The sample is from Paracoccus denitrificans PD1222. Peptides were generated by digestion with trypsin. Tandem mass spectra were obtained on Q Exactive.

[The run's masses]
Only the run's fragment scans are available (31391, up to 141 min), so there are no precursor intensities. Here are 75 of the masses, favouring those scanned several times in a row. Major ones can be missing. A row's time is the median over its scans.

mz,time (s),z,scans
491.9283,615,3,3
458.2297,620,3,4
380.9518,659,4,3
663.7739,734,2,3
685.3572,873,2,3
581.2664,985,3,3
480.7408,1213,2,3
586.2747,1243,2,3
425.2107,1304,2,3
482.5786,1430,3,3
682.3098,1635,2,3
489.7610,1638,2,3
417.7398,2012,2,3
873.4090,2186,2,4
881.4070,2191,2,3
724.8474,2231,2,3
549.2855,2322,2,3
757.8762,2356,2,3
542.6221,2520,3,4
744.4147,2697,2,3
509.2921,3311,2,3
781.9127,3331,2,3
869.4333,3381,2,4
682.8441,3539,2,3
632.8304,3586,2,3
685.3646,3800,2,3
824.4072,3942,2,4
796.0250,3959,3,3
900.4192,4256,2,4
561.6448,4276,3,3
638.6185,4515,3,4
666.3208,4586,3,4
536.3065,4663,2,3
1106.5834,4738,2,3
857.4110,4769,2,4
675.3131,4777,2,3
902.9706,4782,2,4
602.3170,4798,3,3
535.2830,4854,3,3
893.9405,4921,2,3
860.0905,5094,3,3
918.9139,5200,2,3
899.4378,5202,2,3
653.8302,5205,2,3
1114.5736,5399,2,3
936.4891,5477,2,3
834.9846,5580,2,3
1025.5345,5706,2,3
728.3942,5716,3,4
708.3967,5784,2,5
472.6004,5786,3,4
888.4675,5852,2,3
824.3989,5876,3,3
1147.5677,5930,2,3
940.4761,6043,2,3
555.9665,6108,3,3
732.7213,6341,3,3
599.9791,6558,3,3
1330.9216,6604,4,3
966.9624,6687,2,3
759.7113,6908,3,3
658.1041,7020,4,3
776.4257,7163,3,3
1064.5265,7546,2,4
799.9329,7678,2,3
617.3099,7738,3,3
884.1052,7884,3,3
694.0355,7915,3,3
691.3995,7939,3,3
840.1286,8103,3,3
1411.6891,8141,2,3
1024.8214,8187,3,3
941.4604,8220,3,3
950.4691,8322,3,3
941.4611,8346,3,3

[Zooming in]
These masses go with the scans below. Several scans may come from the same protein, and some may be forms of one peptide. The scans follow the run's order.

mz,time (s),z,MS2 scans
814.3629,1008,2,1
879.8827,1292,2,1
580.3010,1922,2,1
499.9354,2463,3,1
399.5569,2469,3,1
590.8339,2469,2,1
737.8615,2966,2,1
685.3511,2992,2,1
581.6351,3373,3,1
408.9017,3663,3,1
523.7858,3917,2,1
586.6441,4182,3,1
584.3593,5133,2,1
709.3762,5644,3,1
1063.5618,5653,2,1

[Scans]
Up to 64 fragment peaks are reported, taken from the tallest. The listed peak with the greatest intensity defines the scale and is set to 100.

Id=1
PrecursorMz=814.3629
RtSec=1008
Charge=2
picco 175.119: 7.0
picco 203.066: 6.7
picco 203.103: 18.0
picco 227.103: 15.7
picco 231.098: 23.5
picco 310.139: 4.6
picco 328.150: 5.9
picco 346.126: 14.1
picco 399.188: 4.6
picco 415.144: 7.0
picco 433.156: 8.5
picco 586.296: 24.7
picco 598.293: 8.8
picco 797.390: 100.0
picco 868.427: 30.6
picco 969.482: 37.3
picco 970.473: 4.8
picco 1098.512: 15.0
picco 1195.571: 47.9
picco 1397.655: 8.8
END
Hits:
1) TEDSPETAPNPQADR (99%)
Labelled peaks:
  175.119 y1
  203.066 internal DS
  203.103 a2
  227.103 internal PE
  231.098 b2
  310.139 internal PET-H2O
  328.150 internal PET
  346.126 b3
  399.188 internal PETA
  415.144 b4-H2O
  433.156 b4
  586.296 y5
  598.293 y11 2+
  797.390 y7
  868.427 y8
  969.482 y9
  1098.512 y10
  1195.571 y11

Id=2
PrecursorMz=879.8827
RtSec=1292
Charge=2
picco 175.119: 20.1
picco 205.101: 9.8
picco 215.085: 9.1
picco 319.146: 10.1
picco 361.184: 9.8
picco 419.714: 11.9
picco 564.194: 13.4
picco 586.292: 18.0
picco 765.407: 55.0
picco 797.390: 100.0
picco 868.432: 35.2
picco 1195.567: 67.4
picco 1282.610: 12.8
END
Against scan 1, the neutral mass is about 131.04 Da heavier. The peaks in common include that scan's y1, y5, y7, y8 and y11. Shifted by that mass: that scan's b4 to 564.194 (b5 here).
Hits:
1) MTEDSPETAPNPQADR (90%)
Labelled peaks:
  175.119 y1
  205.101 a2
  215.085 b2-H2O
  361.184 y3
  564.194 b5
  586.292 y5
  797.390 y7
  868.432 y8
  1195.567 y11
  1282.610 y12

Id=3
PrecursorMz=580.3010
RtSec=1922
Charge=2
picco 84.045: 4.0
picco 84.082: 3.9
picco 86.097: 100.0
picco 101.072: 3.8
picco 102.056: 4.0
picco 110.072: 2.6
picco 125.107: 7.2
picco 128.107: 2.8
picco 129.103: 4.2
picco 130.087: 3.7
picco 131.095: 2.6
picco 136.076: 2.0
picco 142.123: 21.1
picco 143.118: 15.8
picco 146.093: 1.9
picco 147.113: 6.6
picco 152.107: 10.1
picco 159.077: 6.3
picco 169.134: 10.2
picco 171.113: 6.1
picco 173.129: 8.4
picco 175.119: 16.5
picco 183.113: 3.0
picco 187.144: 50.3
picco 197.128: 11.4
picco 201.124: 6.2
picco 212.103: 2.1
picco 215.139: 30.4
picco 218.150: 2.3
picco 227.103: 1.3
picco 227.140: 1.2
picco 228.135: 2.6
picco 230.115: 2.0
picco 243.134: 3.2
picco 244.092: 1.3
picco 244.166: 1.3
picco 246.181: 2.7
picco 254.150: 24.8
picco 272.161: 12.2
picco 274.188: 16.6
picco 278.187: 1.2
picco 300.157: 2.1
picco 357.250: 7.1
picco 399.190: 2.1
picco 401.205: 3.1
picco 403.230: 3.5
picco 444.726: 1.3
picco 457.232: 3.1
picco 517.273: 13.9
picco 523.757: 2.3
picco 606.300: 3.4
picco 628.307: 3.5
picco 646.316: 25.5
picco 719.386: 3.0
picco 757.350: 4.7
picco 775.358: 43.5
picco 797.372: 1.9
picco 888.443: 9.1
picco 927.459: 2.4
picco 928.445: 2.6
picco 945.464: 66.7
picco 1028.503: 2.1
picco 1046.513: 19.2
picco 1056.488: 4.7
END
Hits:
1) LTGLEENEVR (99%)
Labelled peaks:
  84.045 imm E-H2O
  86.097 imm L/I
  102.056 imm E
  143.118 internal GL-CO
  159.077 internal TG
  171.113 internal GL
  175.119 y1
  187.144 a2
  197.128 b2-H2O
  215.139 b2
  243.134 internal LE
  244.092 internal EN
  244.166 a3
  254.150 b3-H2O
  272.161 b3
  274.188 y2
  300.157 internal GLE
  401.205 internal TGLE
  403.230 y3
  444.726 y7 2+
  517.273 y4
  523.757 y9 2+
  628.307 y5-H2O
  646.316 y5
  757.350 y6-H2O
  775.358 y6
  888.443 y7
  927.459 y8-H2O
  928.445 y8-NH3
  945.464 y8
  1028.503 y9-H2O
  1046.513 y9
Likely interfering peptide: YRHPENPEITWSGR [z=3] - b3 457.232, y5 606.300, y6 719.386, b6 797.372

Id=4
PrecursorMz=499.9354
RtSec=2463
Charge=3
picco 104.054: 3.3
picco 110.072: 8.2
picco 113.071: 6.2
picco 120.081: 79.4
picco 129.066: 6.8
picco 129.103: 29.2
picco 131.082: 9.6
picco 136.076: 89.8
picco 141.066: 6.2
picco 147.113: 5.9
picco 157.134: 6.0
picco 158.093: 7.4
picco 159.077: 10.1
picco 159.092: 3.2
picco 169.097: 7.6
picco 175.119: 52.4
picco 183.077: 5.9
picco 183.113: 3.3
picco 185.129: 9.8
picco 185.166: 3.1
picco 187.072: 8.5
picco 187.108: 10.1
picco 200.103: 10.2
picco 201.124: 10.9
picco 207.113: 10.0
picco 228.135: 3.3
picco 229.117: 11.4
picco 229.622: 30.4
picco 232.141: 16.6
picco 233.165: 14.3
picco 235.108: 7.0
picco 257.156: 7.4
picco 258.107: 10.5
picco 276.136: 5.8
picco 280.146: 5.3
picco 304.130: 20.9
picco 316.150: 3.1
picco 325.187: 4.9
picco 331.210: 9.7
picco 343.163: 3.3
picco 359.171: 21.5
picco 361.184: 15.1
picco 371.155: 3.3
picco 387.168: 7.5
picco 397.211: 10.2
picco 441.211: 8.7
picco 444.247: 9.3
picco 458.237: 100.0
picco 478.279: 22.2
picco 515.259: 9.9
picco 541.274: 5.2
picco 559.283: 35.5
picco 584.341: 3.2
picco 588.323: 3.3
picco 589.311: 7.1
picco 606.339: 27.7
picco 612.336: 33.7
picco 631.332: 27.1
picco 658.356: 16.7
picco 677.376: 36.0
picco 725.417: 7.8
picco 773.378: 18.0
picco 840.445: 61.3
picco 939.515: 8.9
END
Hits:
1) KIDSPALDVTPADR (99%)
Labelled peaks:
  158.093 y1-NH3
  175.119 y1
  229.622 y4 2+
  280.146 y5 2+
  316.150 internal IDS
  361.184 y3
  371.155 internal DSPA
  397.211 internal PALD
  441.211 y4-NH3
  444.247 b4
  458.237 y4
  541.274 y5-H2O
  559.283 y5
  584.341 a6
  612.336 b6
  658.356 y6
  725.417 b7
  773.378 y7
  840.445 b8
  939.515 b9

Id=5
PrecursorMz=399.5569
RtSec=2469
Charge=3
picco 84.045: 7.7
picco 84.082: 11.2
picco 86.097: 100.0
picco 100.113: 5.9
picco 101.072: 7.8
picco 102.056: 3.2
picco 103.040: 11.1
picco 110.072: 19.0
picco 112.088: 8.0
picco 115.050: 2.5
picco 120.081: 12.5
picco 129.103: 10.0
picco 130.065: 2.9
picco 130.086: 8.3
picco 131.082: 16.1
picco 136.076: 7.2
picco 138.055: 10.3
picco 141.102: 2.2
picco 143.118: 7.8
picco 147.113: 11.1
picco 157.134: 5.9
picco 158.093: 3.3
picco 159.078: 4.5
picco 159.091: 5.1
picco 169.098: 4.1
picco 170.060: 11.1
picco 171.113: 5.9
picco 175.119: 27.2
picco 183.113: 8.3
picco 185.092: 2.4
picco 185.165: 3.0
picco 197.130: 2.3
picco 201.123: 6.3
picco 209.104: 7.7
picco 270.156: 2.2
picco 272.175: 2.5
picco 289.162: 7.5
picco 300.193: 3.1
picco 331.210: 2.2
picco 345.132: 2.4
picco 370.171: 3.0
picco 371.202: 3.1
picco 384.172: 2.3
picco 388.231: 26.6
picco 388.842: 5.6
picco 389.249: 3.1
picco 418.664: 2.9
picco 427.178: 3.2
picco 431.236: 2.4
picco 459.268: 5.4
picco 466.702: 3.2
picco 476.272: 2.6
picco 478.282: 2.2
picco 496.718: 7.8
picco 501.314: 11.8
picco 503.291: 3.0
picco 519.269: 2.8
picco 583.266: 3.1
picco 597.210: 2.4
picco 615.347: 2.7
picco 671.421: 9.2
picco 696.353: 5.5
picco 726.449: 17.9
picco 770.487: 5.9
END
Hits:
1) AM(ox)AHVGLIVNR (99%)
Labelled peaks:
  86.097 imm L/I
  110.072 imm H
  112.088 imm R-NH3
  143.118 internal GL-CO
  158.093 y1-NH3
  171.113 internal GL
  175.119 y1
  209.104 internal AH
  289.162 y2
  371.202 y3-NH3
  388.231 y3
  427.178 b4
  501.314 y4
  519.269 b6-CH4SO
  583.266 b6
  671.421 y6
  696.353 b7
  770.487 y7

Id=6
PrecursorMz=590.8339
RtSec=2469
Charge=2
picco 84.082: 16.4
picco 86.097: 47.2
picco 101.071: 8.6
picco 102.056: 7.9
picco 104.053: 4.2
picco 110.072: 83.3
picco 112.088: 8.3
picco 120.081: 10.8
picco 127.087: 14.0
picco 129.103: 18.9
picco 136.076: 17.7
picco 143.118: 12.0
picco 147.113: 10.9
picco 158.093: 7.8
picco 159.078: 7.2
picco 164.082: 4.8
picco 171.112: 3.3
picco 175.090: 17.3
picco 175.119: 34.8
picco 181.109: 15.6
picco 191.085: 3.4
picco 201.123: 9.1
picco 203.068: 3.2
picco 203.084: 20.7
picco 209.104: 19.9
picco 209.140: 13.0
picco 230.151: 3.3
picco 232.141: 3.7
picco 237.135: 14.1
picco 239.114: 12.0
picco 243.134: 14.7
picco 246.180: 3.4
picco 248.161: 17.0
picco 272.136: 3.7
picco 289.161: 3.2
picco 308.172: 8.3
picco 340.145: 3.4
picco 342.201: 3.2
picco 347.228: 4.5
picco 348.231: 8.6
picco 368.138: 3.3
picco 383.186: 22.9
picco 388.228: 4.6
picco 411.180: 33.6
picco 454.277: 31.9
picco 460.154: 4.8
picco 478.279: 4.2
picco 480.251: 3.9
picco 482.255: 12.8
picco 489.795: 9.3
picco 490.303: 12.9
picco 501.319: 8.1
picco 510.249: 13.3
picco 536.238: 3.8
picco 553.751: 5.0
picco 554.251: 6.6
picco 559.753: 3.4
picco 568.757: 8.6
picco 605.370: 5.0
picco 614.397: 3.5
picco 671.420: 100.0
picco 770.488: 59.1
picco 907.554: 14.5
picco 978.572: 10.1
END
Relative to scan 5, the neutral mass is about 16.00 Da lighter. Recurring here: that scan's y1, y2, y3, y4, y6 and y7. Shifted by that mass: scan 5's b4 to 411.180.
Hits:
1) AMAHVGLIVNR (99%)
Labelled peaks:
  86.097 imm L/I
  104.053 imm M
  110.072 imm H
  112.088 imm R-NH3
  143.118 internal GL-CO
  158.093 y1-NH3
  171.112 internal GL
  175.090 a2
  175.119 y1
  181.109 internal AH-CO
  203.084 b2
  209.104 internal AH
  209.140 internal HV-CO
  237.135 internal HV
  272.136 y2-NH3
  289.161 y2
  308.172 internal AHV
  340.145 internal MAH
  383.186 a4
  388.228 y3
  411.180 b4
  454.277 y8 2+
  482.255 a5
  489.795 y9 2+
  501.319 y4
  510.249 b5
  614.397 y5
  671.420 y6
  770.488 y7
  907.554 y8

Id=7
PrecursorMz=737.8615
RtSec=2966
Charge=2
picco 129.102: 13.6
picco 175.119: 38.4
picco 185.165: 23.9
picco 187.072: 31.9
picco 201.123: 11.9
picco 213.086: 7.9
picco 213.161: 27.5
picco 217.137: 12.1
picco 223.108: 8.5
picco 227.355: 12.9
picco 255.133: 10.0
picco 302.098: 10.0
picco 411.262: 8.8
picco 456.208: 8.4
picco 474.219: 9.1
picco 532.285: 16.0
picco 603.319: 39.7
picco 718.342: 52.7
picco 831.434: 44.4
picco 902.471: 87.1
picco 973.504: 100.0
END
Hits:
1) GEDSLAALDASAQAR (99%)
Labelled peaks:
  175.119 y1
  187.072 b2
  201.123 internal SL
  302.098 b3
  532.285 y5
  603.319 y6
  718.342 y7
  831.434 y8
  902.471 y9
  973.504 y10

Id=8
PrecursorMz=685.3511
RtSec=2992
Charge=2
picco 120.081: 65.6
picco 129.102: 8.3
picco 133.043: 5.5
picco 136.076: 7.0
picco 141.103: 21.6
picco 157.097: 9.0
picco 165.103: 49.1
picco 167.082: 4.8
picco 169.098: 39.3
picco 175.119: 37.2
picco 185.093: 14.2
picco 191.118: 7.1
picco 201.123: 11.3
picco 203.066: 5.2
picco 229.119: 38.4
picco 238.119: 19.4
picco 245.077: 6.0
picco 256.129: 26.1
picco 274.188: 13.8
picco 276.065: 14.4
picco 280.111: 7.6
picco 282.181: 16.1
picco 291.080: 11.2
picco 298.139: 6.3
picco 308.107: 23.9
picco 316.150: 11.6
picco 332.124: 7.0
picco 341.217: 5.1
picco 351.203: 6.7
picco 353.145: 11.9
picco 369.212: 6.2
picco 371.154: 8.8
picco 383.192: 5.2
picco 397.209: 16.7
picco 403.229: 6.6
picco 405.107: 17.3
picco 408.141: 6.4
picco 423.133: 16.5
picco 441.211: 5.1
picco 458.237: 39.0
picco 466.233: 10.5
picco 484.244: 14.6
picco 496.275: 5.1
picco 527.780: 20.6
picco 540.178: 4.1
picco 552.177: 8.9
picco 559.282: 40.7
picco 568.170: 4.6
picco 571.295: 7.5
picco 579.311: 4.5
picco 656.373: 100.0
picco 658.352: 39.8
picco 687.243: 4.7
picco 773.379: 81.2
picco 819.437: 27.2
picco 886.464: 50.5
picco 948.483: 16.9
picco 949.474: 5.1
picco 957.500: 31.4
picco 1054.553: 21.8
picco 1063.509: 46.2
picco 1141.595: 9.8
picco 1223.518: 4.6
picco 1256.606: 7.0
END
Against scan 4, the neutral mass is about 128.10 Da lighter. Shared peaks include that scan's y1, y4, y5, y6 and y7. Shifted by that mass: that scan's b4 to 316.150 (b3 here), b6 to 484.244 (b5 here).
Hits:
1) IDSPALDVTPADR (99%)
Labelled peaks:
  141.103 internal PA-CO
  157.097 internal SP-CO
  167.082 internal SP-H2O
  169.098 internal PA
  175.119 y1
  185.093 internal SP
  201.123 a2
  203.066 internal DS
  229.119 b2
  238.119 internal SPA-H2O
  256.129 internal SPA
  282.181 internal PAL
  298.139 b3-H2O
  316.150 b3
  369.212 internal SPAL
  371.154 internal DSPA
  397.209 internal PALD
  441.211 y4-NH3
  458.237 y4
  466.233 b5-H2O
  484.244 b5
  496.275 internal PALDV
  527.780 y10 2+
  559.282 y5
  571.295 y11 2+
  579.311 b6-H2O
  658.352 y6
  773.379 y7
  886.464 y8
  957.500 y9
  1054.553 y10
  1141.595 y11
  1256.606 y12
Likely interfering peptide: FC(cam)DEYPGVEVR [z=2] - y2 274.188, b2 308.107, y3 403.229, b3 423.133, b4 552.177, y6 656.373, y7 819.437, y8 948.483, y9 1063.509

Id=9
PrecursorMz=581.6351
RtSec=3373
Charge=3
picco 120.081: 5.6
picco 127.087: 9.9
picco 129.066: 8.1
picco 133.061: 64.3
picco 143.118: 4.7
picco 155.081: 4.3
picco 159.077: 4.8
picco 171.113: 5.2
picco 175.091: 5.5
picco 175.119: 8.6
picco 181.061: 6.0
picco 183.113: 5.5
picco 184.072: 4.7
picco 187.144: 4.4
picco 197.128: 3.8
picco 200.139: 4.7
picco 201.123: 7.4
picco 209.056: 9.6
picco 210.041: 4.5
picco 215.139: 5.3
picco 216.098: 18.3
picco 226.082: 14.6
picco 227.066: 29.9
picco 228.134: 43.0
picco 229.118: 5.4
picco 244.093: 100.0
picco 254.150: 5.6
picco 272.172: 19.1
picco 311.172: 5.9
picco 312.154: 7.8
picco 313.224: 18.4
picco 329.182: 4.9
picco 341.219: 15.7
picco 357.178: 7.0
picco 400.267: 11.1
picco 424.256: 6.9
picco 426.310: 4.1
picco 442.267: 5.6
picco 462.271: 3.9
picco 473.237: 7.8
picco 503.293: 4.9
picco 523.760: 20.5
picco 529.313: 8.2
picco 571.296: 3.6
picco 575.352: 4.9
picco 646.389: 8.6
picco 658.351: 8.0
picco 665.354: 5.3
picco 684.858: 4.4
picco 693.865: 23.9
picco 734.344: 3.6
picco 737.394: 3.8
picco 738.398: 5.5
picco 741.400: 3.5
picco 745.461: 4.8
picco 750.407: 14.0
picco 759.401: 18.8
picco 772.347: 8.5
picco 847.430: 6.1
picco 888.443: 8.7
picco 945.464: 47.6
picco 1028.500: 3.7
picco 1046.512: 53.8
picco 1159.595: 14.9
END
Hits:
1) DQLGGLLTGETEEKPR (99%)
Labelled peaks:
  143.118 internal LG-CO
  159.077 internal TG
  171.113 internal LG
  175.119 y1
  187.144 internal LT-CO
  197.128 internal LT-H2O
  215.139 internal LT
  216.098 a2
  226.082 b2-H2O
  227.066 b2-NH3
  228.134 internal LGG
  244.093 b2
  272.172 y2
  329.182 a3
  341.219 internal LGGL
  357.178 b3
  400.267 y3
  473.237 y8 2+
  523.760 y9 2+
  529.313 y4
  571.296 y10-H2O 2+
  658.351 y5
  665.354 y12 2+
  684.858 y13-H2O 2+
  693.865 y13 2+
  750.407 y14 2+
  759.401 y6
  888.443 y7
  945.464 y8
  1028.500 y9-H2O
  1046.512 y9
  1159.595 y10
Likely interfering peptide: KGDTGSPEVQVAILSSR [z=3] - y5 575.352, y6 646.389, y7 745.461, b8 772.347

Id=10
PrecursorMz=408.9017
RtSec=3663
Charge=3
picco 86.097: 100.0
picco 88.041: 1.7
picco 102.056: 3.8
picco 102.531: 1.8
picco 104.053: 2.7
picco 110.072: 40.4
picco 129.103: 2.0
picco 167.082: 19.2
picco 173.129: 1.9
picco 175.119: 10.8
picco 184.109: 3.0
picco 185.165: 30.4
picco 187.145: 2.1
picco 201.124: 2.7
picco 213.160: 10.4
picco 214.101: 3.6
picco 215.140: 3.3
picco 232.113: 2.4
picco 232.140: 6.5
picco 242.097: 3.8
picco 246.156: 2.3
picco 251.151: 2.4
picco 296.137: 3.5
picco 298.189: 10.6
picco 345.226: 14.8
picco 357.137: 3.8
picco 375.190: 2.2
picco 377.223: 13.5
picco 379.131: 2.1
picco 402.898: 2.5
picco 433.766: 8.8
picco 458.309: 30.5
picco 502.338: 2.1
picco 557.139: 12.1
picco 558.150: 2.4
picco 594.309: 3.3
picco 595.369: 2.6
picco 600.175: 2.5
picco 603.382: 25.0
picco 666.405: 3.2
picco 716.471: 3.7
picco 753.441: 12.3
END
Hits:
1) QMVISAHLLGR (99%)
Labelled peaks:
  86.097 imm L/I
  104.053 imm M
  110.072 imm H
  173.129 internal IS-CO
  175.119 y1
  185.165 internal VI-CO
  201.124 internal IS
  213.160 internal VI
  232.113 a2
  232.140 y2
  242.097 b2-H2O
  251.151 internal HL
  296.137 internal SAH
  298.189 y5 2+
  345.226 y3
  375.190 b7-H2O 2+
  377.223 y7 2+
  402.898 precursor-H2O 3+
  433.766 y8 2+
  458.309 y4
  595.369 y5
  666.405 y6
  753.441 y7

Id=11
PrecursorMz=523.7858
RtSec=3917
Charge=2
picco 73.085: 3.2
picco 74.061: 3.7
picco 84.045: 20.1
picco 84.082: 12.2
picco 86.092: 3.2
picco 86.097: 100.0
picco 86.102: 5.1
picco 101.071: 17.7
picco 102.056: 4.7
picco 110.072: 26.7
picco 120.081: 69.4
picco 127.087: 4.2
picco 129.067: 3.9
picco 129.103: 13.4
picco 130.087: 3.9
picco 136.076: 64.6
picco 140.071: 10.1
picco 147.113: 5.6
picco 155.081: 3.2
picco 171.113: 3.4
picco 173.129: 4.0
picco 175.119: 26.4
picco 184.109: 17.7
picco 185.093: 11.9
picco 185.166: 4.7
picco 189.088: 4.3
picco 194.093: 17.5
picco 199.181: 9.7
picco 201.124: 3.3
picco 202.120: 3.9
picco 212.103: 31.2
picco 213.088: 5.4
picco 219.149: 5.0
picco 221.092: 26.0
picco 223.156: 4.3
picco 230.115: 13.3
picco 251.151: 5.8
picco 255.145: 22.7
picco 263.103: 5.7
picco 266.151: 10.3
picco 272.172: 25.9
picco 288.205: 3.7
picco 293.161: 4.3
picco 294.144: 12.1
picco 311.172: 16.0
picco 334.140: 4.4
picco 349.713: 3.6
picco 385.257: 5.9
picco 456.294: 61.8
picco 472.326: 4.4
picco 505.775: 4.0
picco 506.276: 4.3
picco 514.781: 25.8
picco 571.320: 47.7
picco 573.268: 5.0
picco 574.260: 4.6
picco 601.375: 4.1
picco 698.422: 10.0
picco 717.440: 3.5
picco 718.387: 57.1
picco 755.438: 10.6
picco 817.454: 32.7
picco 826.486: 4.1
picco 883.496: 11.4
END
Hits:
1) QTVFDALPR (99%)
Labelled peaks:
  74.061 imm T
  84.045 imm Q-NH3
  86.097 imm L/I
  101.071 a1
  120.081 imm F
  173.129 internal TV-CO
  175.119 y1
  201.124 internal TV
  202.120 a2
  212.103 b2-H2O
  213.088 b2-NH3
  230.115 b2
  255.145 y2-NH3
  263.103 internal FD
  272.172 y2
  311.172 b3-H2O
  334.140 internal FDA
  385.257 y3
  456.294 y4
  514.781 precursor-H2O 2+
  571.320 y5
  573.268 b5-H2O
  718.387 y6
  817.454 y7

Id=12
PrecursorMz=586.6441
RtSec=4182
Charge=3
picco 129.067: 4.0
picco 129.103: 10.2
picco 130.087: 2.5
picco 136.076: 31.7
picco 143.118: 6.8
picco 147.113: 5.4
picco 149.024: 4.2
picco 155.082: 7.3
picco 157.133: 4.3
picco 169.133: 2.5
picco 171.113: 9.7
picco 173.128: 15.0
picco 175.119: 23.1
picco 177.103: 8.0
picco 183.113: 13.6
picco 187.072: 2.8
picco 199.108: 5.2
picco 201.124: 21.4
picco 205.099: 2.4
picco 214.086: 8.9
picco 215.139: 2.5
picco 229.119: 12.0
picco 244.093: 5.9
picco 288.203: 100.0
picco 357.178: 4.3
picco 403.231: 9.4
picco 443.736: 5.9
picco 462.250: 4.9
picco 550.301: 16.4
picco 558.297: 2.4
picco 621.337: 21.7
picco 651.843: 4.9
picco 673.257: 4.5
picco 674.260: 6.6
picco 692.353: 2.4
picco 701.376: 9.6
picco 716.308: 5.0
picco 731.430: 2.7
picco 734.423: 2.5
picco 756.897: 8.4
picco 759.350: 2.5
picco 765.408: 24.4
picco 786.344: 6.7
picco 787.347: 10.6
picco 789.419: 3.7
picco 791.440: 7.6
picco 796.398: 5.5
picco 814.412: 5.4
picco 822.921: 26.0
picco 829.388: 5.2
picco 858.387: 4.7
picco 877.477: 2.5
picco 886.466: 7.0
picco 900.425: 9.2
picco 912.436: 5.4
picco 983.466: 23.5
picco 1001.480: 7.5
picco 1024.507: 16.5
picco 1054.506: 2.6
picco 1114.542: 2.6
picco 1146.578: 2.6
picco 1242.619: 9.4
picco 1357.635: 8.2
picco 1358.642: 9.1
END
Hits:
1) LDQVRPEEGLAFDIR (99%)
Labelled peaks:
  143.118 internal GL-CO
  171.113 internal GL
  175.119 y1
  187.072 internal EG
  201.124 a2
  229.119 b2
  244.093 internal DQ
  288.203 y2
  357.178 b3
  403.231 y3
  550.301 y4
  621.337 y5
  651.843 y11 2+
  701.376 y12 2+
  734.423 y6
  756.897 y13-NH3 2+
  765.408 y13 2+
  791.440 y7
  814.412 y14-NH3 2+
  822.921 y14 2+
  1024.507 b9
  1146.578 y10

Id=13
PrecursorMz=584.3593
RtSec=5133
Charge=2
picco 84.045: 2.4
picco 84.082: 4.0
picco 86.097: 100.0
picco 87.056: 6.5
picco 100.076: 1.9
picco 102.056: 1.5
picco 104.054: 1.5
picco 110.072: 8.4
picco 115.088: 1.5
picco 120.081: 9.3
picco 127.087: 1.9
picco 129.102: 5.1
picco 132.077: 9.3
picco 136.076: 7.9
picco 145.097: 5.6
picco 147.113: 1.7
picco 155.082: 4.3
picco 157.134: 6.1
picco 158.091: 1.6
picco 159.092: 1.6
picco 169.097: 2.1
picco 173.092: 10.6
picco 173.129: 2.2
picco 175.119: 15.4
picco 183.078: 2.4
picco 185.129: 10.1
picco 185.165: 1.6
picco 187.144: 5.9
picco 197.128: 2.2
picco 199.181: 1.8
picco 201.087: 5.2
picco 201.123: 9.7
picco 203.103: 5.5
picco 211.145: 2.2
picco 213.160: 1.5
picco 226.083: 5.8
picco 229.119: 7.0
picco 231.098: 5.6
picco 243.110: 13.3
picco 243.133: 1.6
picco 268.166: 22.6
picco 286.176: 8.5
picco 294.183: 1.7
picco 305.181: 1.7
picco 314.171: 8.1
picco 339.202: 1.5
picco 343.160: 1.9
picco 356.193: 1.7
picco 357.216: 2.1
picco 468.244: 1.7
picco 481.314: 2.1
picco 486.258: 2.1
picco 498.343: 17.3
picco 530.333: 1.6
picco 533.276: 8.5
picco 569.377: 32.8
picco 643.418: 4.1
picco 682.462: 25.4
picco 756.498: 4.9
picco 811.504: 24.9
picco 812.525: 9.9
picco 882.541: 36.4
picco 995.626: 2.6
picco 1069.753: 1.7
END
Hits:
1) ATIAEIAPILR (99%)
Labelled peaks:
  84.045 imm E-H2O
  86.097 imm L/I
  102.056 imm E
  145.097 a2
  155.082 b2-H2O
  157.134 internal IA-CO
  158.091 y1-NH3
  169.097 internal AP
  173.092 b2
  175.119 y1
  183.078 internal AE-H2O
  185.129 internal IA
  201.087 internal AE
  211.145 internal PI
  243.133 internal EI
  268.166 b3-H2O
  286.176 b3
  314.171 internal IAE
  339.202 b4-H2O
  357.216 b4
  468.244 b5-H2O
  481.314 y4-NH3
  486.258 b5
  498.343 y4
  569.377 y5
  682.462 y6
  811.504 y7
  882.541 y8
  995.626 y9

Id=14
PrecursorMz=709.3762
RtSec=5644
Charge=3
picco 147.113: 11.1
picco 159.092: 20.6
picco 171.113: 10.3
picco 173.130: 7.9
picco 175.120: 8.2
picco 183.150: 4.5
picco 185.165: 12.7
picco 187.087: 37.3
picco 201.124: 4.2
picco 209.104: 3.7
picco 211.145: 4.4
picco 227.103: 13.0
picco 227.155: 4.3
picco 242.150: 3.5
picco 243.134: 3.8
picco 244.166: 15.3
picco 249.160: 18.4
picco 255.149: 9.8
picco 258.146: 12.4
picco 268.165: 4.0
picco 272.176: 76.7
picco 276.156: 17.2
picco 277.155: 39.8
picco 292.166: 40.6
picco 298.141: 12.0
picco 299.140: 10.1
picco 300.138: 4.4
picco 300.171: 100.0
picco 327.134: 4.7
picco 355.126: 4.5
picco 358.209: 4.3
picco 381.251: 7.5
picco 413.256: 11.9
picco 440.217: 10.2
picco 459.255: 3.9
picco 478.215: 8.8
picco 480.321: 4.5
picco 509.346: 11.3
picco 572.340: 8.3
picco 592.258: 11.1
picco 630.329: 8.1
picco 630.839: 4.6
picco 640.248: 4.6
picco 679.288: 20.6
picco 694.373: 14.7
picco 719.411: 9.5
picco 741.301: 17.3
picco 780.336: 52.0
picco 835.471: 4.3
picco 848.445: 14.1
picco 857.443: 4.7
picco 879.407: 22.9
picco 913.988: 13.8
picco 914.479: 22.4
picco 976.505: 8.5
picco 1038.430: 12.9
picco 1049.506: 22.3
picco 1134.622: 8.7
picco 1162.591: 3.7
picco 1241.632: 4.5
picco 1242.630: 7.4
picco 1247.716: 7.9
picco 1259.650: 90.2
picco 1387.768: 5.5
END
Hits:
1) LWLYYKPLGLVTSNSDEK (99%)
Labelled peaks:
  147.113 y1
  159.092 imm W
  171.113 internal LG
  173.130 internal VT-CO
  183.150 internal PL-CO
  187.087 y3-H2O 2+
  201.124 internal VT
  211.145 internal PL
  249.160 internal LY-CO
  258.146 y2-H2O
  268.165 internal PLG
  272.176 a2
  276.156 y2
  277.155 internal LY
  292.166 internal YK
  299.140 internal YY-CO
  300.171 b2
  327.134 internal YY
  381.251 internal PLGL
  413.256 b3
  440.217 internal LYY
  478.215 y4
  480.321 internal PLGLV
  592.258 y5
  630.329 y12 2+
  679.288 y6
  694.373 y13 2+
  780.336 y7
  848.445 y15-H2O 2+
  857.443 y15 2+
  879.407 y8
  913.988 y16 2+
  1049.506 y10
  1134.622 b9
  1162.591 y11
  1241.632 y12-H2O
  1242.630 y12-NH3
  1247.716 b10
  1259.650 y12
  1387.768 y13

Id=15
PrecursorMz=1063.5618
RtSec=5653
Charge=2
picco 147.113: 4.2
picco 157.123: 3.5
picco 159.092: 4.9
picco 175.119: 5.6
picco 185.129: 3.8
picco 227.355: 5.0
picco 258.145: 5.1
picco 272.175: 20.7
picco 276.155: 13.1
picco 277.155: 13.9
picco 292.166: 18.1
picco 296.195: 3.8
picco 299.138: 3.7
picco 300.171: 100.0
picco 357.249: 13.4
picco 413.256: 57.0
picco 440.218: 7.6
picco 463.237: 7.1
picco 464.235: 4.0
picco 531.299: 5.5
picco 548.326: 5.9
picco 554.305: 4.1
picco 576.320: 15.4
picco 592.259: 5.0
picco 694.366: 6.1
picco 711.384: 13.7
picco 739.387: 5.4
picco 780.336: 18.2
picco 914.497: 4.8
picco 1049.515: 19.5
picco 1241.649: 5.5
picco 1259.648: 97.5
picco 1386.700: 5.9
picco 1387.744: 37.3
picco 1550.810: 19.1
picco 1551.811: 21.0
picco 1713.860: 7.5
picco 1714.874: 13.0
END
The same neutral mass as scan 14, in a different charge state and at about the same time. Recurring here: scan 14's b3, y1, y2, y5, y7, y10, y12 and y13.
Hits:
1) LWLYYKPLGLVTSNSDEK (99%)
Labelled peaks:
  147.113 y1
  159.092 imm W
  258.145 y2-H2O
  272.175 a2
  276.155 y2
  277.155 internal LY
  292.166 internal YK
  300.171 b2
  413.256 b3
  440.218 internal LYY
  463.237 internal WLY
  548.326 a4
  576.320 b4
  592.259 y5
  711.384 a5
  739.387 b5
  780.336 y7
  1049.515 y10
  1241.649 y12-H2O
  1259.648 y12
  1387.744 y13
  1550.810 y14
  1551.811 y14 M+1
  1713.860 y15
  1714.874 y15 M+1

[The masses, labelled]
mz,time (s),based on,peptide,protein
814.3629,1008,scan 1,TEDSPETAPNPQADR,Pseudouridine synthase (A1B9L2)
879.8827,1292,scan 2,MTEDSPETAPNPQADR,Pseudouridine synthase (A1B9L2)
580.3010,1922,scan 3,LTGLEENEVR,Pseudouridine synthase (A1B9L2)
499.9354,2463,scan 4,KIDSPALDVTPADR,Pseudouridine synthase (A1B9L2)
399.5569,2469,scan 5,AM(ox)AHVGLIVNR,Pseudouridine synthase (A1B9L2)
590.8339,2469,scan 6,AMAHVGLIVNR,Pseudouridine synthase (A1B9L2)
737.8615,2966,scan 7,GEDSLAALDASAQAR,Heparinase II/III family protein (A1B5K9)
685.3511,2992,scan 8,IDSPALDVTPADR,Pseudouridine synthase (A1B9L2)
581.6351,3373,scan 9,DQLGGLLTGETEEKPR,Pseudouridine synthase (A1B9L2)
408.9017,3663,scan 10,QMVISAHLLGR,Heparinase II/III family protein (A1B5K9)
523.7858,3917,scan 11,QTVFDALPR,Pseudouridine synthase (A1B9L2)
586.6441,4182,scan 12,LDQVRPEEGLAFDIR,Heparinase II/III family protein (A1B5K9)
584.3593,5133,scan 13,ATIAEIAPILR,Heparinase II/III family protein (A1B5K9)
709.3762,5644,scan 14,LWLYYKPLGLVTSNSDEK,Pseudouridine synthase (A1B9L2)
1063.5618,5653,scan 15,LWLYYKPLGLVTSNSDEK,Pseudouridine synthase (A1B9L2)

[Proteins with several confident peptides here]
- Scans 1, 2, 3, 4, 5, 6, 8, 9, 11, 14 and 15: 9 peptides of Pseudouridine synthase (Pden_4142, A1B9L2). These scans cover residues 1-16, 47-60, 76-93, 96-104, 205-215, 226-235 and 244-259 of its 457 residues.
- Scans 7, 10, 12 and 13: 4 peptides of Heparinase II/III family protein (Pden_2719, A1B5K9). These scans cover residues 231-241, 440-469 and 525-535 of its 549 residues.